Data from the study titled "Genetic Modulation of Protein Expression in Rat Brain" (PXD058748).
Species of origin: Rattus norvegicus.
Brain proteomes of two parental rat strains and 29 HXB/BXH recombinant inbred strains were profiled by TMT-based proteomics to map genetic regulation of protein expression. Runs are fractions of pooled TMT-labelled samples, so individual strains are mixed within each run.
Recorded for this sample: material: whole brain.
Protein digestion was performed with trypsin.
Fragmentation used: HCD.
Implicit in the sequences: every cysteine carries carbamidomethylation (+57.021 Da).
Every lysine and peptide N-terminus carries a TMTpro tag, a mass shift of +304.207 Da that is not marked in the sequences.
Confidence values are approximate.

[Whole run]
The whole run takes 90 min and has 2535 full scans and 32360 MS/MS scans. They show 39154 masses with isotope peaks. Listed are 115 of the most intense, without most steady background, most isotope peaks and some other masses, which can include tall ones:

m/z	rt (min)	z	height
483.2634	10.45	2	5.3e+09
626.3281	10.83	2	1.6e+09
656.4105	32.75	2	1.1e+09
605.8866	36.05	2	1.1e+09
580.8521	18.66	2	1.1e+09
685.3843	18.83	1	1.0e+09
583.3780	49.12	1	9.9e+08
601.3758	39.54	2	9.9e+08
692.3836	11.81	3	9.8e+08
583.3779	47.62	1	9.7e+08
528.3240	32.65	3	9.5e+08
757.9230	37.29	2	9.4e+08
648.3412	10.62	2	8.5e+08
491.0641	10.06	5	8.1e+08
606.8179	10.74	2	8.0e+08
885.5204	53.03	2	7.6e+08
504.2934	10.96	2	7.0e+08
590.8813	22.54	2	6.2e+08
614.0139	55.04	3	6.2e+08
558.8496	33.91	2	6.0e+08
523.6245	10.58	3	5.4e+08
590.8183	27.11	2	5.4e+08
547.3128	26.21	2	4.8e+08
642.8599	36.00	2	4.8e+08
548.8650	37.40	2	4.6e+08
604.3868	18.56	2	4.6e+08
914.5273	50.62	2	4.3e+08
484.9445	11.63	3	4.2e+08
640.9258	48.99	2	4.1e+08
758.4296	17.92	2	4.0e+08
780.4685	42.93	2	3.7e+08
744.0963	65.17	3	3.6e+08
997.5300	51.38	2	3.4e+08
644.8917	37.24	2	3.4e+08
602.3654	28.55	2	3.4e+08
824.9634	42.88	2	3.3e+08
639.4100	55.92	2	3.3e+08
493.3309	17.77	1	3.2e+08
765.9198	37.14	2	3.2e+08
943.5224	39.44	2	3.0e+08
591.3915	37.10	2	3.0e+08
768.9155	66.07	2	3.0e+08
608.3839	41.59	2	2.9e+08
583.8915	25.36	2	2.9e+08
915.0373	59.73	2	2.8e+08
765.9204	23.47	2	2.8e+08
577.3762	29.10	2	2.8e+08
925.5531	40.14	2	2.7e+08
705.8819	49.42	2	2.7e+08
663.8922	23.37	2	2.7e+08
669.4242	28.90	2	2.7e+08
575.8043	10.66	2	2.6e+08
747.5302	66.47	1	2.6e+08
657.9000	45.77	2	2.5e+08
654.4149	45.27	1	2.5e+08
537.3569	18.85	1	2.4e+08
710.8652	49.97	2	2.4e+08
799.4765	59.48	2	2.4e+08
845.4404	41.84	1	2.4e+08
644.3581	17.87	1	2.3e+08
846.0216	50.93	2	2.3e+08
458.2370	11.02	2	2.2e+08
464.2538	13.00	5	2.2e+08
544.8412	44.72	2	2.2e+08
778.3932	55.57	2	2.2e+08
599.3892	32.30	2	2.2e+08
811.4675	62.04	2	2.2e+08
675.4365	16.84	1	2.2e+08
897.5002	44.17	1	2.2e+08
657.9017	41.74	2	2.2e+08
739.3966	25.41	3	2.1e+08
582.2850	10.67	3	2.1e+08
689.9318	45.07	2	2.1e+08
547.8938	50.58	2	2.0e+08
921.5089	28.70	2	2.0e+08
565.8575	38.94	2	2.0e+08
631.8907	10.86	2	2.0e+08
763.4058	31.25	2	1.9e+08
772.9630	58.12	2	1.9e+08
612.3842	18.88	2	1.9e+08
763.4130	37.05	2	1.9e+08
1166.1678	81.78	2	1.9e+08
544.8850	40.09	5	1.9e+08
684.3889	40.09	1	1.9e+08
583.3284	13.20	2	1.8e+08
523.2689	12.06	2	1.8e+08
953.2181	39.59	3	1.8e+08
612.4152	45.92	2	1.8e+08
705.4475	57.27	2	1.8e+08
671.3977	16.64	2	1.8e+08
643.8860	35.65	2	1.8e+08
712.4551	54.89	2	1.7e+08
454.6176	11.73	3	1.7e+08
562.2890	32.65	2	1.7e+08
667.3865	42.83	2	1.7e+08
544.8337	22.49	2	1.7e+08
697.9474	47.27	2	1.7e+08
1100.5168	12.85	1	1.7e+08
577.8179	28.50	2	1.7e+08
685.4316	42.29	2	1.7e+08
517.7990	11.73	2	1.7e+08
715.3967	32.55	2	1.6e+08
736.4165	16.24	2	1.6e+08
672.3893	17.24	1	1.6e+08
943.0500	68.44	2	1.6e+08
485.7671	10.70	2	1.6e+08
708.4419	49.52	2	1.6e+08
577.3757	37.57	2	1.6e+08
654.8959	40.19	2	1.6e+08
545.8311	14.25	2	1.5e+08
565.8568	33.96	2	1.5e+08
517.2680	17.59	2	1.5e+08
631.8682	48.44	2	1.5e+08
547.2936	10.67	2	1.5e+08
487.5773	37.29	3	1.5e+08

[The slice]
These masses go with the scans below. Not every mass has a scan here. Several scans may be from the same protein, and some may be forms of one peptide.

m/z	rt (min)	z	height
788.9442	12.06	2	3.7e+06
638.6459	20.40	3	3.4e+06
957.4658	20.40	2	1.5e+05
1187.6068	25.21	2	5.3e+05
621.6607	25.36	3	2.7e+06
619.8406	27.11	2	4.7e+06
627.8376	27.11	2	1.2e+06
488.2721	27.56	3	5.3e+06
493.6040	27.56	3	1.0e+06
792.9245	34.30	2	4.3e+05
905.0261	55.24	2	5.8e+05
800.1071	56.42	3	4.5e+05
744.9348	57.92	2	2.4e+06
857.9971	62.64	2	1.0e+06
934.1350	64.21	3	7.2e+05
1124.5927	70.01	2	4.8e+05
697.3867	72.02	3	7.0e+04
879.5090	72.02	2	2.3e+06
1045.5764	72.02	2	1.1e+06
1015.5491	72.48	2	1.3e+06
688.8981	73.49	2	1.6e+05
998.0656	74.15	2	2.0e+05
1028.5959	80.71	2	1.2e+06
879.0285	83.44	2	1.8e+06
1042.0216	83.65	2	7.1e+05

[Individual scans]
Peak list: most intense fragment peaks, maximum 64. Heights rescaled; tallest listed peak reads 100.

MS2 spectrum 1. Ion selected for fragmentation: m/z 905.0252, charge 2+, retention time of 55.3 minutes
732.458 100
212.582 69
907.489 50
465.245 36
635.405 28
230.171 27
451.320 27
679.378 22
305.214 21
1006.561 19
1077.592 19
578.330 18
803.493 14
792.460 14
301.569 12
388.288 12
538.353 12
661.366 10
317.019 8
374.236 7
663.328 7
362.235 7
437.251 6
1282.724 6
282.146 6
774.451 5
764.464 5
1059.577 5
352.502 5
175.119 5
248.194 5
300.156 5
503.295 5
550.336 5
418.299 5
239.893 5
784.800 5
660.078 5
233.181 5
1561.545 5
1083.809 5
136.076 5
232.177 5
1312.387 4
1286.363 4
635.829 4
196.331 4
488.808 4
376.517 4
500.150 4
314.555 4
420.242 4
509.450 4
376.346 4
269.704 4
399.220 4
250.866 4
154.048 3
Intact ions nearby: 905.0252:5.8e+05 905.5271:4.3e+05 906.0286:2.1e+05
Hits:
#1 CLTIDVAPPSK, 99%
Interpreted peaks:
451.320	y1
538.353	y2
635.405	y3
732.458	y4
803.493	y5
465.245	b1
578.330	b2
679.378	b3
792.460	b4
907.489	b5
1006.561	b6
1077.592	b7
661.366	b3-18
774.451	b4-18
1059.577	b7-18
437.251	a1
550.336	a2
764.464	a4
282.146	PPS internal
305.214	whole tag

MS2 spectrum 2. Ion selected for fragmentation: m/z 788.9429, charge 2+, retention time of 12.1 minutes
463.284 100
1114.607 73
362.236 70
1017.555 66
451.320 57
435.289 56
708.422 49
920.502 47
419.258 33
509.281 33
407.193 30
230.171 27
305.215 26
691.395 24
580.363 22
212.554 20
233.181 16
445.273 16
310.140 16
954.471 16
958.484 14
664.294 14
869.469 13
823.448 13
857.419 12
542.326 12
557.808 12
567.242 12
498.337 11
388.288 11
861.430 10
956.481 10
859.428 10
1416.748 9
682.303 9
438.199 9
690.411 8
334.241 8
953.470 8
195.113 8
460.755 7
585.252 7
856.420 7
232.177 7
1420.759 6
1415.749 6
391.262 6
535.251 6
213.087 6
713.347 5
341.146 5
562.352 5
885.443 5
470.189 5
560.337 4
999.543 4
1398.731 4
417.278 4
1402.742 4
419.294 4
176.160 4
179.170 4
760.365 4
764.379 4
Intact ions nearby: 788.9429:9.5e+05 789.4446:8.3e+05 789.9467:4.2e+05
Hits:
#1 GTPPPDQEK, 99%
Interpreted peaks:
451.320	y1
580.363	y2
708.422	y3
823.448	y4
920.502	y5
460.755	y5^2
1017.555	y6
509.281	y6^2
1114.607	y7
557.808	y7^2
362.236	b1
463.284	b2
560.337	b3
869.469	b6
562.352	y2-18
690.411	y3-18
691.395	y3-17
999.543	y6-18
445.273	b2-18
542.326	b3-18
334.241	a1
435.289	a2
195.113	PP internal
213.087	PD internal
310.140	PPD internal
341.146	PDQ internal
407.193	PPPD internal
438.199	PPDQ internal
470.189	PDQE internal
535.251	PPPDQ internal
567.242	PPDQE internal
664.294	PPPDQE internal
305.215	whole tag

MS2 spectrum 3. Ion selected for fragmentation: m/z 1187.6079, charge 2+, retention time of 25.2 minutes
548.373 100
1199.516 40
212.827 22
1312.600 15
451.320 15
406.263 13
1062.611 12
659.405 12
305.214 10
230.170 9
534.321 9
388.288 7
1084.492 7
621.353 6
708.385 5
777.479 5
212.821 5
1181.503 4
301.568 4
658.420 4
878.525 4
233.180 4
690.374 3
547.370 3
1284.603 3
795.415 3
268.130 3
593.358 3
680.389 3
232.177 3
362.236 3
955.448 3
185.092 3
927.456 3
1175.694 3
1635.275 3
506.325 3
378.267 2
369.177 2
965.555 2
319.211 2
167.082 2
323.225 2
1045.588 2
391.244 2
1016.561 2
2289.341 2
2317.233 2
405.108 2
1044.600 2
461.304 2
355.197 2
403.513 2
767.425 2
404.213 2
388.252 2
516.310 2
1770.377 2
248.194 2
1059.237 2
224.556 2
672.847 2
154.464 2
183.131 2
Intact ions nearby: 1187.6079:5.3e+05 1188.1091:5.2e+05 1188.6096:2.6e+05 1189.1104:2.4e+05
Hits:
#1 TQSSSCEDLPSTTQPK, 99%
Interpreted peaks:
451.320	y1
548.373	y2
777.479	y4
878.525	y5
965.555	y6
1062.611	y7
1175.694	y8
406.263	b1
534.321	b2
621.353	b3
708.385	b4
795.415	b5
955.448	b6
1084.492	b7
1199.516	b8
1312.600	b9
658.420	y3-18
659.405	y3-17
1044.600	y7-18
1045.588	y7-17
516.310	b2-18
690.374	b4-18
1181.503	b8-18
378.267	a1
506.325	a2
593.358	a3
680.389	a4
767.425	a5
927.456	a6
1284.603	a9
167.082	PS-18 internal
185.092	PS internal
405.108	CED internal
305.214	whole tag

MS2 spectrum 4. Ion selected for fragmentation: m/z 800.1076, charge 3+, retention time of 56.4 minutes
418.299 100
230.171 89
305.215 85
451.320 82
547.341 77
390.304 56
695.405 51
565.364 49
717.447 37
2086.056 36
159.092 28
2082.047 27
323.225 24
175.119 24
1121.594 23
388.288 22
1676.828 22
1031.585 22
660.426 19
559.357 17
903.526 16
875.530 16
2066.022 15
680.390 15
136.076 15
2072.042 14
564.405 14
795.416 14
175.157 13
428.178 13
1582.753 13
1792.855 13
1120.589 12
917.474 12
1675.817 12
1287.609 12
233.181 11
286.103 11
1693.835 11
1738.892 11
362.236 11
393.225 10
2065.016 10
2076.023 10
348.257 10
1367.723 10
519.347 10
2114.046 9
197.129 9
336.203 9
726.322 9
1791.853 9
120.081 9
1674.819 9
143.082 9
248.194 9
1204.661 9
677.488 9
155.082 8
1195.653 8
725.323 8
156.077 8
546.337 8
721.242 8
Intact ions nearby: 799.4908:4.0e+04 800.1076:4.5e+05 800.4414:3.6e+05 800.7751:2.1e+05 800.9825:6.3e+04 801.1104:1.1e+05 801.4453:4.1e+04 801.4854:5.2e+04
Hits:
#1 IELGWQYGPVRDDNK, 99%
Interpreted peaks:
451.320	y1
565.364	y2
680.390	y3
795.416	y4
1204.661	y8
1367.723	y9
1738.892	y12
418.299	b1
547.341	b2
660.426	b3
717.447	b4
903.526	b5
1031.585	b6
917.474	b13^2
390.304	a1
519.347	a2
875.530	a5
155.082	GP internal
197.129	PV internal
136.076	imm(Y)
159.092	imm(W)
305.215	whole tag

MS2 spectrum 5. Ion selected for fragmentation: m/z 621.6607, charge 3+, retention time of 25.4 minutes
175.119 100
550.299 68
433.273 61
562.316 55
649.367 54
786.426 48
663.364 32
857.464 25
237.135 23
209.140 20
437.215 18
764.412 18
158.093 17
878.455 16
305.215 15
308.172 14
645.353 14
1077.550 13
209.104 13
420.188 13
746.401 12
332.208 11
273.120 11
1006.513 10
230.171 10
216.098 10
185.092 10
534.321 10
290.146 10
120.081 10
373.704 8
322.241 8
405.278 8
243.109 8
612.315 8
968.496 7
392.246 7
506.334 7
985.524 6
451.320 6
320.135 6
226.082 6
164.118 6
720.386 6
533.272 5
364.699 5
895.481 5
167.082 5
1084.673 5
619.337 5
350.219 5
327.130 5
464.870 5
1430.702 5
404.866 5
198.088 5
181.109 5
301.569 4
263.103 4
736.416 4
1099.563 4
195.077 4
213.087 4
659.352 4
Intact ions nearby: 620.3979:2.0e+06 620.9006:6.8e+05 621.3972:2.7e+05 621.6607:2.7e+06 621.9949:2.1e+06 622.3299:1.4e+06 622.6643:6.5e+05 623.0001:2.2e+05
Hits:
#1 QETTNQAHVLFDR, 99%
Interpreted peaks:
175.119	y1
290.146	y2
437.215	y3
550.299	y4
649.367	y5
786.426	y6
857.464	y7
985.524	y8
1099.563	y9
1430.702	y12
433.273	b1
562.316	b2
663.364	b3
764.412	b4
878.455	b5
1006.513	b6
1077.550	b7
158.093	y1-17
273.120	y2-17
420.188	y3-17
533.272	y4-17
968.496	y8-17
645.353	b3-18
746.401	b4-18
405.278	a1
534.321	a2
736.416	a4
181.109	AH-28 internal
198.088	TN-18 internal
209.104	AH internal
209.140	HV-28 internal
216.098	TN internal
237.135	HV internal
243.109	NQ internal
263.103	FD internal
308.172	AHV internal
350.219	HVL internal
120.081	imm(F)
305.215	whole tag

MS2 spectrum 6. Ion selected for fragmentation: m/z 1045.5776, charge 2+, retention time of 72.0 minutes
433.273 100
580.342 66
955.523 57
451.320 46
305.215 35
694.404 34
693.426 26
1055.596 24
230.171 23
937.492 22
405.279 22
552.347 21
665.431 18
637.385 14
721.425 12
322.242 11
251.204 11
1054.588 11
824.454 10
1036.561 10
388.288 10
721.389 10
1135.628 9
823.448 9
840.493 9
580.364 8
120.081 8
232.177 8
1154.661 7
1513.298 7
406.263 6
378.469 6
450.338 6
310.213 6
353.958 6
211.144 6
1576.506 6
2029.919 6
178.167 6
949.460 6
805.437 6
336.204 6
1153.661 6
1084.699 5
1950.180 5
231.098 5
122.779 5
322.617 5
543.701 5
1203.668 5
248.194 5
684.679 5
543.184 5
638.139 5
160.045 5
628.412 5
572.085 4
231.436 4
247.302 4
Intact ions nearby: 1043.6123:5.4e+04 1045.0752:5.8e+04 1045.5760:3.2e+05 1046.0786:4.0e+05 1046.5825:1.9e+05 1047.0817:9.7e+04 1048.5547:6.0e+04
Hits:
#1 QFIFDVVNEGGEK, 99%
Interpreted peaks:
451.320	y1
580.364	y2
637.385	y3
694.404	y4
823.448	y5
937.492	y6
1036.561	y7
1135.628	y8
433.273	b1
580.342	b2
693.426	b3
840.493	b4
955.523	b5
1054.588	b6
1153.661	b7
805.437	y5-18
405.279	a1
552.347	a2
665.431	a3
120.081	imm(F)
305.215	whole tag
1154.661	b7 iso1

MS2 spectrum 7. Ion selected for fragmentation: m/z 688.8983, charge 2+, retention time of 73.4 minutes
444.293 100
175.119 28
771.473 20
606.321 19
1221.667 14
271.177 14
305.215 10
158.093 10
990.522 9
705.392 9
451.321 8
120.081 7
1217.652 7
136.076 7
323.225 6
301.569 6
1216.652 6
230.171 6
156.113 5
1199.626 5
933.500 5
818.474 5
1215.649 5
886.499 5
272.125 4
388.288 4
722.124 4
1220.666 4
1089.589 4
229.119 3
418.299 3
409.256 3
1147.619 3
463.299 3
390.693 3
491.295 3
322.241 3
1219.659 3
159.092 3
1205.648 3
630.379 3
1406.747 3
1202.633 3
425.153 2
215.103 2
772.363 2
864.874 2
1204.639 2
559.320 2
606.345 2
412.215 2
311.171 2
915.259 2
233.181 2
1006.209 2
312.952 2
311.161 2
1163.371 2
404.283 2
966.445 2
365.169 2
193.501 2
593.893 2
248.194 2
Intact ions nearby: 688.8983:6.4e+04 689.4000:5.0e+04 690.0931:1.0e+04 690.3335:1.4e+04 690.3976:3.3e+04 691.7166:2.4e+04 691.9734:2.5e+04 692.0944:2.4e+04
Hits:
#1 WDVLDGVIR, 99%
Interpreted peaks:
175.119	y1
444.293	y4
559.320	y5
771.473	y7
886.499	y8
491.295	b1
606.321	b2
705.392	b3
818.474	b4
933.500	b5
990.522	b6
1089.589	b7
158.093	y1-17
271.177	y2-17
463.299	a1
215.103	DV internal
229.119	LD internal
272.125	DGV internal
159.092	imm(W)
305.215	whole tag

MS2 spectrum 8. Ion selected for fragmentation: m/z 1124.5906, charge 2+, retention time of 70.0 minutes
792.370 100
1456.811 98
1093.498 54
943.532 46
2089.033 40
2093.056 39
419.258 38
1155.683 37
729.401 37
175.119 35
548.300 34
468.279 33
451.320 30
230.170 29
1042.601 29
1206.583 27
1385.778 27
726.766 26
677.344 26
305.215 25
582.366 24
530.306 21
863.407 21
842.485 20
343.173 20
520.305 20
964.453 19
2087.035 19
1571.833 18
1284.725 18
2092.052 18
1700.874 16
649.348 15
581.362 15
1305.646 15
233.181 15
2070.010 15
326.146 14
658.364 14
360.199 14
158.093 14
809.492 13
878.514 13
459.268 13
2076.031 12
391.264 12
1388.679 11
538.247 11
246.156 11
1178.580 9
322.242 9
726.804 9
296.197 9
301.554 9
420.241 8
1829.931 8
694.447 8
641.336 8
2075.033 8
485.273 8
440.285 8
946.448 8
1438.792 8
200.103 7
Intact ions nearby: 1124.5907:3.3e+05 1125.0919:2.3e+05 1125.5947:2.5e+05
Hits:
#1 NEEDATELVTLAQAVNAR, 99%
Interpreted peaks:
175.119	y1
246.156	y2
360.199	y3
459.268	y4
530.306	y5
658.364	y6
729.401	y7
842.485	y8
943.532	y9
1042.601	y10
1155.683	y11
1284.725	y12
1385.778	y13
1456.811	y14
1571.833	y15
1700.874	y16
1829.931	y17
419.258	b1
548.300	b2
677.344	b3
792.370	b4
863.407	b5
964.453	b6
1093.498	b7
1206.583	b8
1305.646	b9
158.093	y1-17
343.173	y3-17
641.336	y6-17
1438.792	y14-18
946.448	b6-18
1388.679	b10-18
391.264	a1
520.305	a2
649.348	a3
1178.580	a8
200.103	AQ internal
305.215	whole tag

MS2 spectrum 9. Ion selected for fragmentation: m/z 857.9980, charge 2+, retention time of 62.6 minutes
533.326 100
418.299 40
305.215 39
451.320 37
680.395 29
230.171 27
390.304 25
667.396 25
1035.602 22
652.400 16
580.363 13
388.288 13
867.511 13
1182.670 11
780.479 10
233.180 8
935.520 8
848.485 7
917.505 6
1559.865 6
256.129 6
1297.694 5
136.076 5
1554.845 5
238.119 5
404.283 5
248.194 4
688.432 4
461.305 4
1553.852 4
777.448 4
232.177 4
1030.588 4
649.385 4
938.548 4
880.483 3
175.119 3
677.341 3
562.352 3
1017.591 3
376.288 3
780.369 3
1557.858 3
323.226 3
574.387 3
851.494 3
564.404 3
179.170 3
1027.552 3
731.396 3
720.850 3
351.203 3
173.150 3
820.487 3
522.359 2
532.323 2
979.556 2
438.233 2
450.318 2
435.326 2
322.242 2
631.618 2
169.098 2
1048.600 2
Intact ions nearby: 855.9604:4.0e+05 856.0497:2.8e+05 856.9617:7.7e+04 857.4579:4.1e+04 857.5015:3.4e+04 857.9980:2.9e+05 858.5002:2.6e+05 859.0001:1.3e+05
Hits:
#1 IDFPASLSEK, 99%
Interpreted peaks:
451.320	y1
580.363	y2
667.396	y3
780.479	y4
867.511	y5
938.548	y6
1035.602	y7
1182.670	y8
1297.694	y9
418.299	b1
533.326	b2
680.395	b3
777.448	b4
848.485	b5
935.520	b6
1048.600	b7
562.352	y2-18
649.385	y3-18
1017.591	y7-18
917.505	b6-18
1030.588	b7-18
390.304	a1
652.400	a3
820.487	a5
169.098	PA internal
238.119	PAS-18 internal
256.129	PAS internal
305.215	whole tag

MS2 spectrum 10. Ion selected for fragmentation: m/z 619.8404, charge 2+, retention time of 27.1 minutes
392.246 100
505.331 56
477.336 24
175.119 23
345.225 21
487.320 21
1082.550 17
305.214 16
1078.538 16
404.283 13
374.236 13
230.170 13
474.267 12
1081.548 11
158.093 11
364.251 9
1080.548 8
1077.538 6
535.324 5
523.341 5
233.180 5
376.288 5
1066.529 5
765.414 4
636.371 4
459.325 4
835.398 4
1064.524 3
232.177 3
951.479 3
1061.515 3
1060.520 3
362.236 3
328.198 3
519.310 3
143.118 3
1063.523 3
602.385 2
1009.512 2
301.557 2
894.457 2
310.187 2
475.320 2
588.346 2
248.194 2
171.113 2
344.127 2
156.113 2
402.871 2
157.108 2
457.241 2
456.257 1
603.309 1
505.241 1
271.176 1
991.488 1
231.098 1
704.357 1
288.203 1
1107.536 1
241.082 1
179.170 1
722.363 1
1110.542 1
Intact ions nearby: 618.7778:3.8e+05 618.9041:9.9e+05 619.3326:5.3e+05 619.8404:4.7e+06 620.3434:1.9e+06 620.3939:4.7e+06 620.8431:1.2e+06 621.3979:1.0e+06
Hits:
#1 VMTEEGLR, 99%
Interpreted peaks:
175.119	y1
288.203	y2
345.225	y3
474.267	y4
603.309	y5
704.357	y6
835.398	y7
404.283	b1
535.324	b2
636.371	b3
765.414	b4
894.457	b5
951.479	b6
157.108	y1-18
158.093	y1-17
271.176	y2-17
328.198	y3-17
456.257	y4-18
457.241	y4-17
376.288	a1
305.214	whole tag

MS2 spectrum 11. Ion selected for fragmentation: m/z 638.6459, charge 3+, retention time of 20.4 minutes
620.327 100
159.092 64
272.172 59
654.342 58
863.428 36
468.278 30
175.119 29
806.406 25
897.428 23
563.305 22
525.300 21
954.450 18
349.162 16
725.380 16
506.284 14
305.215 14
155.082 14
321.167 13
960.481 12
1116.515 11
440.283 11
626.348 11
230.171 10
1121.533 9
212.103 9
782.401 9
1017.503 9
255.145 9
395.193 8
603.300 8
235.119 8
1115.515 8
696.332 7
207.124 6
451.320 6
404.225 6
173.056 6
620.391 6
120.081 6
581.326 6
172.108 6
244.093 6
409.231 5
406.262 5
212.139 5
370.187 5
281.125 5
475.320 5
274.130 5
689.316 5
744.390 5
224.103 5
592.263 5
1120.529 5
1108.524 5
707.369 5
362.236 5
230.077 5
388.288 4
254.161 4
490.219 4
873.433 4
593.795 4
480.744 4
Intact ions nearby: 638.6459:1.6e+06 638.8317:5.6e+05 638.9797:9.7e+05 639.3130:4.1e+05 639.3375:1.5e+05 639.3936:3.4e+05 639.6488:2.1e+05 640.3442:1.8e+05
Hits:
#1 YGEAGDGPGWGGPHPR, 99%
Interpreted peaks:
175.119	y1
272.172	y2
409.231	y3
506.284	y4
563.305	y5
620.327	y6
806.406	y7
863.428	y8
960.481	y9
480.744	y9^2
1017.503	y10
468.278	b1
525.300	b2
654.342	b3
725.380	b4
782.401	b5
897.428	b6
954.450	b7
1108.524	b9
254.161	y2-18
255.145	y2-17
603.300	y6-17
395.193	y7-17^2
707.369	b4-18
440.283	a1
626.348	a3
155.082	GP internal
173.056	GD internal
207.124	PH-28 internal
212.103	GPG internal
230.077	GDG internal
235.119	PH internal
244.093	AGD internal
349.162	GGPH internal
159.092	imm(W)
305.215	whole tag

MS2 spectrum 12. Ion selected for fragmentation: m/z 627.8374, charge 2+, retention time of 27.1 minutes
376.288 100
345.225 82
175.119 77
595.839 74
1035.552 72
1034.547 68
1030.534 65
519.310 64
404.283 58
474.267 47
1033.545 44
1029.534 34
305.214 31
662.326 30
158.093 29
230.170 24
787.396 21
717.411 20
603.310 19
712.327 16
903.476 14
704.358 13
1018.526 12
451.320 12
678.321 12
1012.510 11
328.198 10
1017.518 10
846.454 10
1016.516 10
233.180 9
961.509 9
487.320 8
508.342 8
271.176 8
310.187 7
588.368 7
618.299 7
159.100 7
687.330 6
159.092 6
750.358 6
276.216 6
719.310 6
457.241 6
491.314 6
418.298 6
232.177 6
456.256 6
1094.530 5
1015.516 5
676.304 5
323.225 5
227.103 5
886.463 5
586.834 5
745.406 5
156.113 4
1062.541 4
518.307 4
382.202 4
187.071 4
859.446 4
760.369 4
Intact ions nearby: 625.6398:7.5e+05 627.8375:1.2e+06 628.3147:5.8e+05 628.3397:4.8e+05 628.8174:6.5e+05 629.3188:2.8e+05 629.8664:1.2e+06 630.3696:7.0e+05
Against scan 10, this peptide measures about 15.99 Da heavier. Shared peaks include scan 10's b1, y1, y3, y4, y5 and y6.
Hits:
#1 VM(+15.99)TEEGLR, 99%
Interpreted peaks:
175.119	y1
345.225	y3
474.267	y4
603.310	y5
704.358	y6
404.283	b1
158.093	y1-17
271.176	y2-17
328.198	y3-17
456.256	y4-18
457.241	y4-17
687.330	y6-17
787.396	y7-64
487.320	b2-64
588.368	b3-64
717.411	b4-64
846.454	b5-64
903.476	b6-64
1062.541	b7-18
376.288	a1
595.839	prec-64^2
305.214	whole tag

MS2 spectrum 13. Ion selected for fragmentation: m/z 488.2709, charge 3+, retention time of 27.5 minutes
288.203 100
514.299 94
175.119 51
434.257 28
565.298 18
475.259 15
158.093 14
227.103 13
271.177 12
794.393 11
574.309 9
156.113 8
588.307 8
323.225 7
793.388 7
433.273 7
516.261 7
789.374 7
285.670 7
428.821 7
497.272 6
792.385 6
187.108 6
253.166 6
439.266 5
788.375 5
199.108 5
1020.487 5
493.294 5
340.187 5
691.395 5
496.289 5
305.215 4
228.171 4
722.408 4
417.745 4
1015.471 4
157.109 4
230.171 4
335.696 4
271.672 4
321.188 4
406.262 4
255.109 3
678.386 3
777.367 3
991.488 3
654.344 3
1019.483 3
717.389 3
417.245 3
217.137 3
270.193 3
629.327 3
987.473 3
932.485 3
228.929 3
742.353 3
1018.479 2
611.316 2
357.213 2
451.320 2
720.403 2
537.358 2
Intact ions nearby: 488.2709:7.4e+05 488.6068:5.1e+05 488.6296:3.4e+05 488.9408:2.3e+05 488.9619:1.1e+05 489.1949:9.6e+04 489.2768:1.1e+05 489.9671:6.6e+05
Hits:
#1 EMLRDPELR, 99%
Interpreted peaks:
175.119	y1
288.203	y2
417.245	y3
514.299	y4
629.327	y5
434.257	b1
565.298	b2
678.386	b3
417.745	b4^2
475.259	b5^2
588.307	b7^2
157.109	y1-18
158.093	y1-17
270.193	y2-18
271.177	y2-17
496.289	y4-18
497.272	y4-17
611.316	y5-18
932.485	b5-17
406.262	a1
199.108	PE-28 internal
227.103	PE internal
340.187	PEL internal
516.261	MLRD internal
305.215	whole tag

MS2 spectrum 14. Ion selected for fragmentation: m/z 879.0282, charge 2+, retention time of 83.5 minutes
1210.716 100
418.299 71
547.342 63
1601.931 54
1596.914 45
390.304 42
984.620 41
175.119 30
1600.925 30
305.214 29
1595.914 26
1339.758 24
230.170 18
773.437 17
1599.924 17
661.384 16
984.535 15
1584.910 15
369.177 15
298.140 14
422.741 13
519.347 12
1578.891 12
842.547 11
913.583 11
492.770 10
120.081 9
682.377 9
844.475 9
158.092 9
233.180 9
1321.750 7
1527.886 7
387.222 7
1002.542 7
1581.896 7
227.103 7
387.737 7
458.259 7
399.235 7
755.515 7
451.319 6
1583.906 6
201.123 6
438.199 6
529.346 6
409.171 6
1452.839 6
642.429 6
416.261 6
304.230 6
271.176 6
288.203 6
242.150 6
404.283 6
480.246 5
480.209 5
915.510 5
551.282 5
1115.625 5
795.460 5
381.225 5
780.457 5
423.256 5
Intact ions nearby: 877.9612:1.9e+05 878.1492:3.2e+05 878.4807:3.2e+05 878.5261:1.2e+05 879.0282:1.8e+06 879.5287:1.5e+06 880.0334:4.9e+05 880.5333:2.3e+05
Hits:
#1 LEPEAASLLLQLR, 99%
Interpreted peaks:
175.119	y1
288.203	y2
416.261	y3
529.346	y4
642.429	y5
755.515	y6
842.547	y7
913.583	y8
984.620	y9
1210.716	y11
1339.758	y12
418.299	b1
547.342	b2
773.437	b4
844.475	b5
915.510	b6
1002.542	b7
1115.625	b8
158.092	y1-17
271.176	y2-17
399.235	y3-17
1321.750	y12-18
984.535	b7-18
1452.839	b11-17
390.304	a1
519.347	a2
201.123	SL internal
227.103	EP internal
242.150	LQ internal
298.140	PEA internal
369.177	PEAA internal
305.214	whole tag

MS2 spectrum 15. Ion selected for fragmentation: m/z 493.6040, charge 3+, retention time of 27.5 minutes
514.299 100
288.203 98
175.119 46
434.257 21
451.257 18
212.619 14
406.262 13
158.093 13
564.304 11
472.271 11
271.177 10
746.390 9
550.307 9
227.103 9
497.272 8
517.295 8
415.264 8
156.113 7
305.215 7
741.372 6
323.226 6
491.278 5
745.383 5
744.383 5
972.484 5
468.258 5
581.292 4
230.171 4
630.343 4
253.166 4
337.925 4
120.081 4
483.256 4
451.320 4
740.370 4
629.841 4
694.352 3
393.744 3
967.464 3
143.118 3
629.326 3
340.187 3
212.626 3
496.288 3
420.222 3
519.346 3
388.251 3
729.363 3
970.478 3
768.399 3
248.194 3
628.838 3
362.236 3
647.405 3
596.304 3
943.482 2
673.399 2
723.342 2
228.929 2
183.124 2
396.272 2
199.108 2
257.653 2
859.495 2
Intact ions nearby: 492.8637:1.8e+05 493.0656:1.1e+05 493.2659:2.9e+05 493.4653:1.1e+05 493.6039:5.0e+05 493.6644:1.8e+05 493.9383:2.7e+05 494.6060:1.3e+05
Against scan 13, this peptide measures about 16.00 Da heavier. Recurring here: scan 13's b1, y1, y2, y4 and y5. Moved by the same mass, divided by the ion's charge: that scan's b2 to 581.292, b5^2 to 483.256, b7^2 to 596.304.
Hits:
#1 EM(+15.99)LRDPELR, 99%
Interpreted peaks:
175.119	y1
288.203	y2
514.299	y4
257.653	y4^2
629.326	y5
434.257	b1
581.292	b2
483.256	b5^2
596.304	b7^2
158.093	y1-17
271.177	y2-17
496.288	y4-18
497.272	y4-17
768.399	y6-17
517.295	b2-64
406.262	a1
472.271	prec-64^3
199.108	PE-28 internal
227.103	PE internal
340.187	PEL internal
305.215	whole tag

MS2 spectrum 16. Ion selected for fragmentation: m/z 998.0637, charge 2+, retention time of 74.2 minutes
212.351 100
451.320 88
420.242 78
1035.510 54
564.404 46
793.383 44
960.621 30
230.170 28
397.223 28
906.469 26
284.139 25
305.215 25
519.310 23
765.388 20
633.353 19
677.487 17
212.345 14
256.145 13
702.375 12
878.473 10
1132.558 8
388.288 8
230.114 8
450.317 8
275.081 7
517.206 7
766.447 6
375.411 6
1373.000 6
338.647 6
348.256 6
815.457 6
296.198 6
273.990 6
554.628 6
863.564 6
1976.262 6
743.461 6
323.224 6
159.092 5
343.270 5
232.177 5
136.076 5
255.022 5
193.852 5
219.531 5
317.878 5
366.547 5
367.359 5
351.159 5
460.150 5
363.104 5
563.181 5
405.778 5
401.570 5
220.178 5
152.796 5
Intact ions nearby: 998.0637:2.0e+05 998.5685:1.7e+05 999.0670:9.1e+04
Hits:
#1 DVNCLEPWLIK, 99%
Interpreted peaks:
451.320	y1
564.404	y2
677.487	y3
863.564	y4
960.621	y5
420.242	b1
519.310	b2
633.353	b3
793.383	b4
906.469	b5
1035.510	b6
1132.558	b7
765.388	a4
878.473	a5
256.145	PW-28 internal
275.081	NC internal
284.139	PW internal
397.223	PWL internal
517.206	NCLE internal
159.092	imm(W)
305.215	whole tag

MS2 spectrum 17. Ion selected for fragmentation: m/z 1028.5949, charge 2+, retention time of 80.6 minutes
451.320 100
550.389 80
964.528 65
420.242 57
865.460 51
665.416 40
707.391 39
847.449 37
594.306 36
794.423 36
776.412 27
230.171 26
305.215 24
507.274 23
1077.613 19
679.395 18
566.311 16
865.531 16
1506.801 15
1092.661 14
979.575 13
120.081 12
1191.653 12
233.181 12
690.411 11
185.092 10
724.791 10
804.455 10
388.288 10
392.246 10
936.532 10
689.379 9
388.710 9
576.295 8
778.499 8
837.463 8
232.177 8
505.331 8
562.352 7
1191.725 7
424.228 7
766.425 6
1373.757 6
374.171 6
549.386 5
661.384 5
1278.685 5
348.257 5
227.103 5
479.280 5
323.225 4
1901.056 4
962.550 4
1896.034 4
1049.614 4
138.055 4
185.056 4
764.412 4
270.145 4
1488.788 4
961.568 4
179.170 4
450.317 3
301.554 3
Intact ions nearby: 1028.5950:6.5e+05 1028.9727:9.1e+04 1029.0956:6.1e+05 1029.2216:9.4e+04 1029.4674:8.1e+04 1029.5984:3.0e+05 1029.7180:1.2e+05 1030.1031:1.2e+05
Hits:
#1 DSSLSAVLNSIDVK, 99%
Interpreted peaks:
451.320	y1
550.389	y2
665.416	y3
778.499	y4
865.531	y5
979.575	y6
1092.661	y7
1191.725	y8
420.242	b1
507.274	b2
594.306	b3
707.391	b4
794.423	b5
865.460	b6
964.528	b7
1077.613	b8
1191.653	b9
1278.685	b10
1506.801	b12
961.568	y6-18
962.550	y6-17
576.295	b3-18
689.379	b4-18
776.412	b5-18
847.449	b6-18
1373.757	b11-18
1488.788	b12-18
392.246	a1
479.280	a2
566.311	a3
679.395	a4
766.425	a5
837.463	a6
936.532	a7
1049.614	a8
305.215	whole tag

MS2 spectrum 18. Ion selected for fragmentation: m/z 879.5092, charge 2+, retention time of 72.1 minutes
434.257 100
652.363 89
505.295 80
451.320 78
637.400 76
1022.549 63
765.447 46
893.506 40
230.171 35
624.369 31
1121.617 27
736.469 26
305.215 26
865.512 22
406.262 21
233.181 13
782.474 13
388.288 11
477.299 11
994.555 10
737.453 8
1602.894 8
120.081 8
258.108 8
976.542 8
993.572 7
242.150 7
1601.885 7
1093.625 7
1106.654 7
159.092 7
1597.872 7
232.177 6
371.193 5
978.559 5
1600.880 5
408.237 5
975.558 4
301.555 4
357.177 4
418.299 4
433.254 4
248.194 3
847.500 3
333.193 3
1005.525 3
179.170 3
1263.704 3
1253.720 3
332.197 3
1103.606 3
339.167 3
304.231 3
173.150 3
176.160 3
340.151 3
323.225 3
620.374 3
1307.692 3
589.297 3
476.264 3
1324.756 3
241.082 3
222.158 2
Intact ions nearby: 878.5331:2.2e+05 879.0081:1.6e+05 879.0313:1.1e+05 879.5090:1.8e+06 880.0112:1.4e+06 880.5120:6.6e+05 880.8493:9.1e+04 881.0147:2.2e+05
Hits:
#1 EAFLQEVWK, 99%
Interpreted peaks:
451.320	y1
637.400	y2
736.469	y3
865.512	y4
993.572	y5
1106.654	y6
1253.720	y7
1324.756	y8
434.257	b1
505.295	b2
652.363	b3
765.447	b4
893.506	b5
1022.549	b6
1121.617	b7
1307.692	b8
620.374	y2-17
847.500	y4-18
975.558	y5-18
976.542	y5-17
1005.525	b6-17
1103.606	b7-18
406.262	a1
477.299	a2
624.369	a3
737.453	a4
994.555	a6
1093.625	a7
242.150	LQ internal
258.108	QE internal
332.197	AFL internal
339.167	QEV-18 internal
357.177	QEV internal
371.193	LQE internal
120.081	imm(F)
159.092	imm(W)
305.215	whole tag

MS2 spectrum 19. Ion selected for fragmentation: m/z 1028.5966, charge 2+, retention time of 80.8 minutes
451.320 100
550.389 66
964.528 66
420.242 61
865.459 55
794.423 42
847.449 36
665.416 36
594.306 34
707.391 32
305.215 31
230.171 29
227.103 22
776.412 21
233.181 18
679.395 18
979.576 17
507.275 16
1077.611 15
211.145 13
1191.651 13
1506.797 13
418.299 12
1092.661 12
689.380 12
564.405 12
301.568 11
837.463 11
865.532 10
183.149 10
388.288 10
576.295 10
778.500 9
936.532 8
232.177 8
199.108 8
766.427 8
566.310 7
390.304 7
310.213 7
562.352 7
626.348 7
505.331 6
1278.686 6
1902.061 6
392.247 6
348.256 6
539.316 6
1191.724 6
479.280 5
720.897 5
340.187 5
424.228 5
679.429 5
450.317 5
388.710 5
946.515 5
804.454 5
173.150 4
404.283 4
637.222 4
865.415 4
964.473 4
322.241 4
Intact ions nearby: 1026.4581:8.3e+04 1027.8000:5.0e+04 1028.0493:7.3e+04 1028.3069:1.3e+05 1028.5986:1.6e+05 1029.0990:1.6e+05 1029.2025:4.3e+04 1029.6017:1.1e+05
The same precursor as scan 17 and at about the same time. Shared peaks include that scan's y1, y2, y3, y4, y5, y6, y7 and y8.
Hits:
#1 DSSLSAVLNSIDVK, 99%
Interpreted peaks:
451.320	y1
550.389	y2
665.416	y3
778.500	y4
865.532	y5
979.576	y6
1092.661	y7
1191.724	y8
420.242	b1
507.275	b2
594.306	b3
707.391	b4
794.423	b5
865.459	b6
964.528	b7
1077.611	b8
1191.651	b9
1278.686	b10
1506.797	b12
576.295	b3-18
689.380	b4-18
776.412	b5-18
847.449	b6-18
946.515	b7-18
392.247	a1
479.280	a2
566.310	a3
679.395	a4
766.427	a5
837.463	a6
936.532	a7
305.215	whole tag

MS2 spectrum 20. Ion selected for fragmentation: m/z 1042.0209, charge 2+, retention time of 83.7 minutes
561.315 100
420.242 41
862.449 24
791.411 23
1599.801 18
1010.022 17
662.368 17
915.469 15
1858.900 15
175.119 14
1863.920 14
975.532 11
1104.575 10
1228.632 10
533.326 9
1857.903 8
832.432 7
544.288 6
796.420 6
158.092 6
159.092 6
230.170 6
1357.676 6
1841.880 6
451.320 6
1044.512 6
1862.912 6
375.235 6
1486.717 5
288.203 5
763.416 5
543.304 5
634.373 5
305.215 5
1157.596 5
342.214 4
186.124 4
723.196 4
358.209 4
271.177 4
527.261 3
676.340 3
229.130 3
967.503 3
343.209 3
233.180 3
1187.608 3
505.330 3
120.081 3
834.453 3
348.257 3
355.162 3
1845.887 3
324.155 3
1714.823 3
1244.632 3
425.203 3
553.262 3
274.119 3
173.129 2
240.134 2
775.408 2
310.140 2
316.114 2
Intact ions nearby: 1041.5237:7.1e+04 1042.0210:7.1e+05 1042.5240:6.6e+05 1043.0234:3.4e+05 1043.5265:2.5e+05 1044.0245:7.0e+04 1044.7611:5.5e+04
Hits:
#1 DLEEALEM(+15.99)GVDWSLR, 99%
Interpreted peaks:
175.119	y1
288.203	y2
375.235	y3
561.315	y4
676.340	y5
775.408	y6
832.432	y7
420.242	b1
533.326	b2
662.368	b3
791.411	b4
862.449	b5
975.532	b6
1104.575	b7
158.092	y1-17
271.177	y2-17
358.209	y3-17
543.304	y4-18
544.288	y4-17
915.469	y8-64
1044.512	y9-64
1157.596	y10-64
1228.632	y11-64
1357.676	y12-64
1486.717	y13-64
1599.801	y14-64
1187.608	b8-64
1244.632	b9-64
505.330	a2
634.373	a3
763.416	a4
834.453	a5
1010.022	prec-64^2
274.119	WS internal
159.092	imm(W)
305.215	whole tag

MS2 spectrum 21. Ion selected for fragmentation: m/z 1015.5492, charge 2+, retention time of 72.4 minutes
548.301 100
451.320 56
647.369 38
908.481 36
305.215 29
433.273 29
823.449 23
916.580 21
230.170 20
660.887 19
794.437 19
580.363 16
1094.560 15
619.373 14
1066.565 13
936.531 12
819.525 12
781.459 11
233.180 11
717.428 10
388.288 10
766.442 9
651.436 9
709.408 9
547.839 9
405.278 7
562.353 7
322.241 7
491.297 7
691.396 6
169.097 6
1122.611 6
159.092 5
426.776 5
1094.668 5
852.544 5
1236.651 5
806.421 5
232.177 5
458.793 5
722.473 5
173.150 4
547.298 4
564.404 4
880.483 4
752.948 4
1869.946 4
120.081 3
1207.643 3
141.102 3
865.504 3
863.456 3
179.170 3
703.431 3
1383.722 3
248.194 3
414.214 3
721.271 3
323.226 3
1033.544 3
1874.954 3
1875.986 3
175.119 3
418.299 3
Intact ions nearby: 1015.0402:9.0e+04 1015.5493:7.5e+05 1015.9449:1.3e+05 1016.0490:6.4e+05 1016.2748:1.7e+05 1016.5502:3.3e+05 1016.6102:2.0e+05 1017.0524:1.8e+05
Hits:
#1 QDVFNWLNEEK, 99%
Interpreted peaks:
451.320	y1
580.363	y2
709.408	y3
823.449	y4
936.531	y5
1122.611	y6
1236.651	y7
1383.722	y8
433.273	b1
548.301	b2
647.369	b3
794.437	b4
908.481	b5
1094.560	b6
1207.643	b7
562.353	y2-18
691.396	y3-18
806.421	y4-17
405.278	a1
619.373	a3
766.442	a4
880.483	a5
1066.565	a6
414.214	NWL internal
120.081	imm(F)
159.092	imm(W)
305.215	whole tag

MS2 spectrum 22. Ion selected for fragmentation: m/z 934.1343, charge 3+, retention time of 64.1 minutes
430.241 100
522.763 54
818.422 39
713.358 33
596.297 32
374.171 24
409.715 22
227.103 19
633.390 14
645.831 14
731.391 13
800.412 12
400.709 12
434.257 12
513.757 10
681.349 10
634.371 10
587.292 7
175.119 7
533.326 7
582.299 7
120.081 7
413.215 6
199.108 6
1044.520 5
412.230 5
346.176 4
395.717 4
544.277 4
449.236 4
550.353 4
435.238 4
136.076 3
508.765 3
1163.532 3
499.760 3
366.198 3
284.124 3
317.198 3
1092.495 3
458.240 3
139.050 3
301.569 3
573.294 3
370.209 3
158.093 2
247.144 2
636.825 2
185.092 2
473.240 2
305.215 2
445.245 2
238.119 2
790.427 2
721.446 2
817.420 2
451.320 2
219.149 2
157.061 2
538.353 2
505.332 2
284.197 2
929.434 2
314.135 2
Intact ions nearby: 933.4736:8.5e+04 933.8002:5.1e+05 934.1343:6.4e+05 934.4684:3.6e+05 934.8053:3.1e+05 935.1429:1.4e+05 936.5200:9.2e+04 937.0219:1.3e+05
Hits:
#1 EVM(+15.99)DSPEFVAIVAYTDPADPSAR, 90%
Interpreted peaks:
175.119	y1
430.241	y4
713.358	y7
929.434	y9
1092.495	y10
1163.532	y11
434.257	b1
533.326	b2
158.093	y1-17
412.230	y4-18
413.215	y4-17
731.391	b4-64
818.422	b5-64
1044.520	b7-64
505.332	a2
284.124	DPA internal
284.197	VAI internal
314.135	SPE internal
374.171	PEF internal
473.240	PEFV internal
544.277	PEFVA internal
120.081	imm(F)
136.076	imm(Y)
305.215	whole tag

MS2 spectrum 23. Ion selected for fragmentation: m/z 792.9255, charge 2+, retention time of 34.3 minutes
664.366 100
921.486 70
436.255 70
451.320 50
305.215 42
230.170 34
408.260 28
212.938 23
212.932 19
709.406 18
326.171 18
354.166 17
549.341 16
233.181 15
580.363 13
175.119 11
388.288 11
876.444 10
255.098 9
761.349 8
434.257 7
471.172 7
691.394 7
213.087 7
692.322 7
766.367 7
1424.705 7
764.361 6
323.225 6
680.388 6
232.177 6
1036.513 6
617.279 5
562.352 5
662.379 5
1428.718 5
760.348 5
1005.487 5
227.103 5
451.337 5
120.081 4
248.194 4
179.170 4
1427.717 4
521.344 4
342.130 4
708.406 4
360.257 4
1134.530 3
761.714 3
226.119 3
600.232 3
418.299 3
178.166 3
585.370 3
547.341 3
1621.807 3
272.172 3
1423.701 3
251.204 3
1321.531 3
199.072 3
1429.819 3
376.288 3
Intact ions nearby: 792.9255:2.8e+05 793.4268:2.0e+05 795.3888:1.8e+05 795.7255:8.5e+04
Hits:
#1 MIDPDEEK, 99%
Interpreted peaks:
451.320	y1
580.363	y2
709.406	y3
921.486	y5
1036.513	y6
436.255	b1
549.341	b2
664.366	b3
876.444	b5
1005.487	b6
1134.530	b7
562.352	y2-18
691.394	y3-18
408.260	a1
521.344	a2
213.087	DP internal
326.171	IDP internal
342.130	PDE internal
471.172	PDEE internal
305.215	whole tag

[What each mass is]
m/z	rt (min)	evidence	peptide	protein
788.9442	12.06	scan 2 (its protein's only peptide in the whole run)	GTPPPDQEK	Lactb (rests on one peptide)
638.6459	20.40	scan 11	YGEAGDGPGWGGPHPR	Vars1
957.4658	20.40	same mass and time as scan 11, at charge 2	YGEAGDGPGWGGPHPR	Vars1
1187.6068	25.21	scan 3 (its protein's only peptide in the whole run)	TQSSSCEDLPSTTQPK	Cask (rests on one peptide)
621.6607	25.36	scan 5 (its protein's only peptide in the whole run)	QETTNQAHVLFDR	Mical3 (rests on one peptide)
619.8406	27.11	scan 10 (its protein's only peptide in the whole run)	VMTEEGLR	Abhd16a (rests on one peptide)
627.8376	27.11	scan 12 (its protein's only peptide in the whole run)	VM(+15.99)TEEGLR	Abhd16a (rests on one peptide)
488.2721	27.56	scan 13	EMLRDPELR	Cdc42bpb
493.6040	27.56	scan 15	EM(+15.99)LRDPELR	Cdc42bpb
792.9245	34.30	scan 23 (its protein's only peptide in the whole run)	MIDPDEEK	Ppil2 (rests on one peptide)
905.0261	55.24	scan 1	CLTIDVAPPSK	Sart3
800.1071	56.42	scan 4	IELGWQYGPVRDDNK	Ryr2
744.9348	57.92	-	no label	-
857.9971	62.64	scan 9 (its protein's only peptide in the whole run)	IDFPASLSEK	Dennd5b (rests on one peptide)
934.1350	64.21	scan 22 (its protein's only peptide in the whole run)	EVM(+15.99)DSPEFVAIVAYTDPADPSAR	Pnma8b (rests on one peptide)
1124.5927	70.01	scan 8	NEEDATELVTLAQAVNAR	Uba1
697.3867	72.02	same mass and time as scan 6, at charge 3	QFIFDVVNEGGEK	Ryr2
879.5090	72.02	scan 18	EAFLQEVWK	Vars1
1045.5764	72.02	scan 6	QFIFDVVNEGGEK	Ryr2
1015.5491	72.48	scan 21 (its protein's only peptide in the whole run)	QDVFNWLNEEK	Ppp6r1 (rests on one peptide)
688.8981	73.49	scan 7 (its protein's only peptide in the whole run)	WDVLDGVIR	Nav3 (rests on one peptide)
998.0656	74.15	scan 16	DVNCLEPWLIK	Ythdc2
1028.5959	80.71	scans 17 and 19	DSSLSAVLNSIDVK	Ryr2
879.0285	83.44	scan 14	LEPEAASLLLQLR	Ythdc2
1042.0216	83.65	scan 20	DLEEALEM(+15.99)GVDWSLR	Rtcb

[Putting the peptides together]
- Scans 4, 6, 17 and 19: 3 peptides of Ryanodine receptor 2 (Ryr2, B0LPN4). These scans cover residues 891-905, 4159-4171 and 4679-4692 of its 4955 residues.
- Scans 11 and 18: 2 peptides of Valine--tRNA ligase (Vars1, Q04462). These scans cover residues 24-39 and 410-418 of its 1264 residues.
- Scans 14 and 16: 2 peptides of 3'-5' RNA helicase YTHDC2 (Ythdc2, A0A8I5ZKH1). These scans cover residues 461-471 and 1119-1131 of its 1434 residues.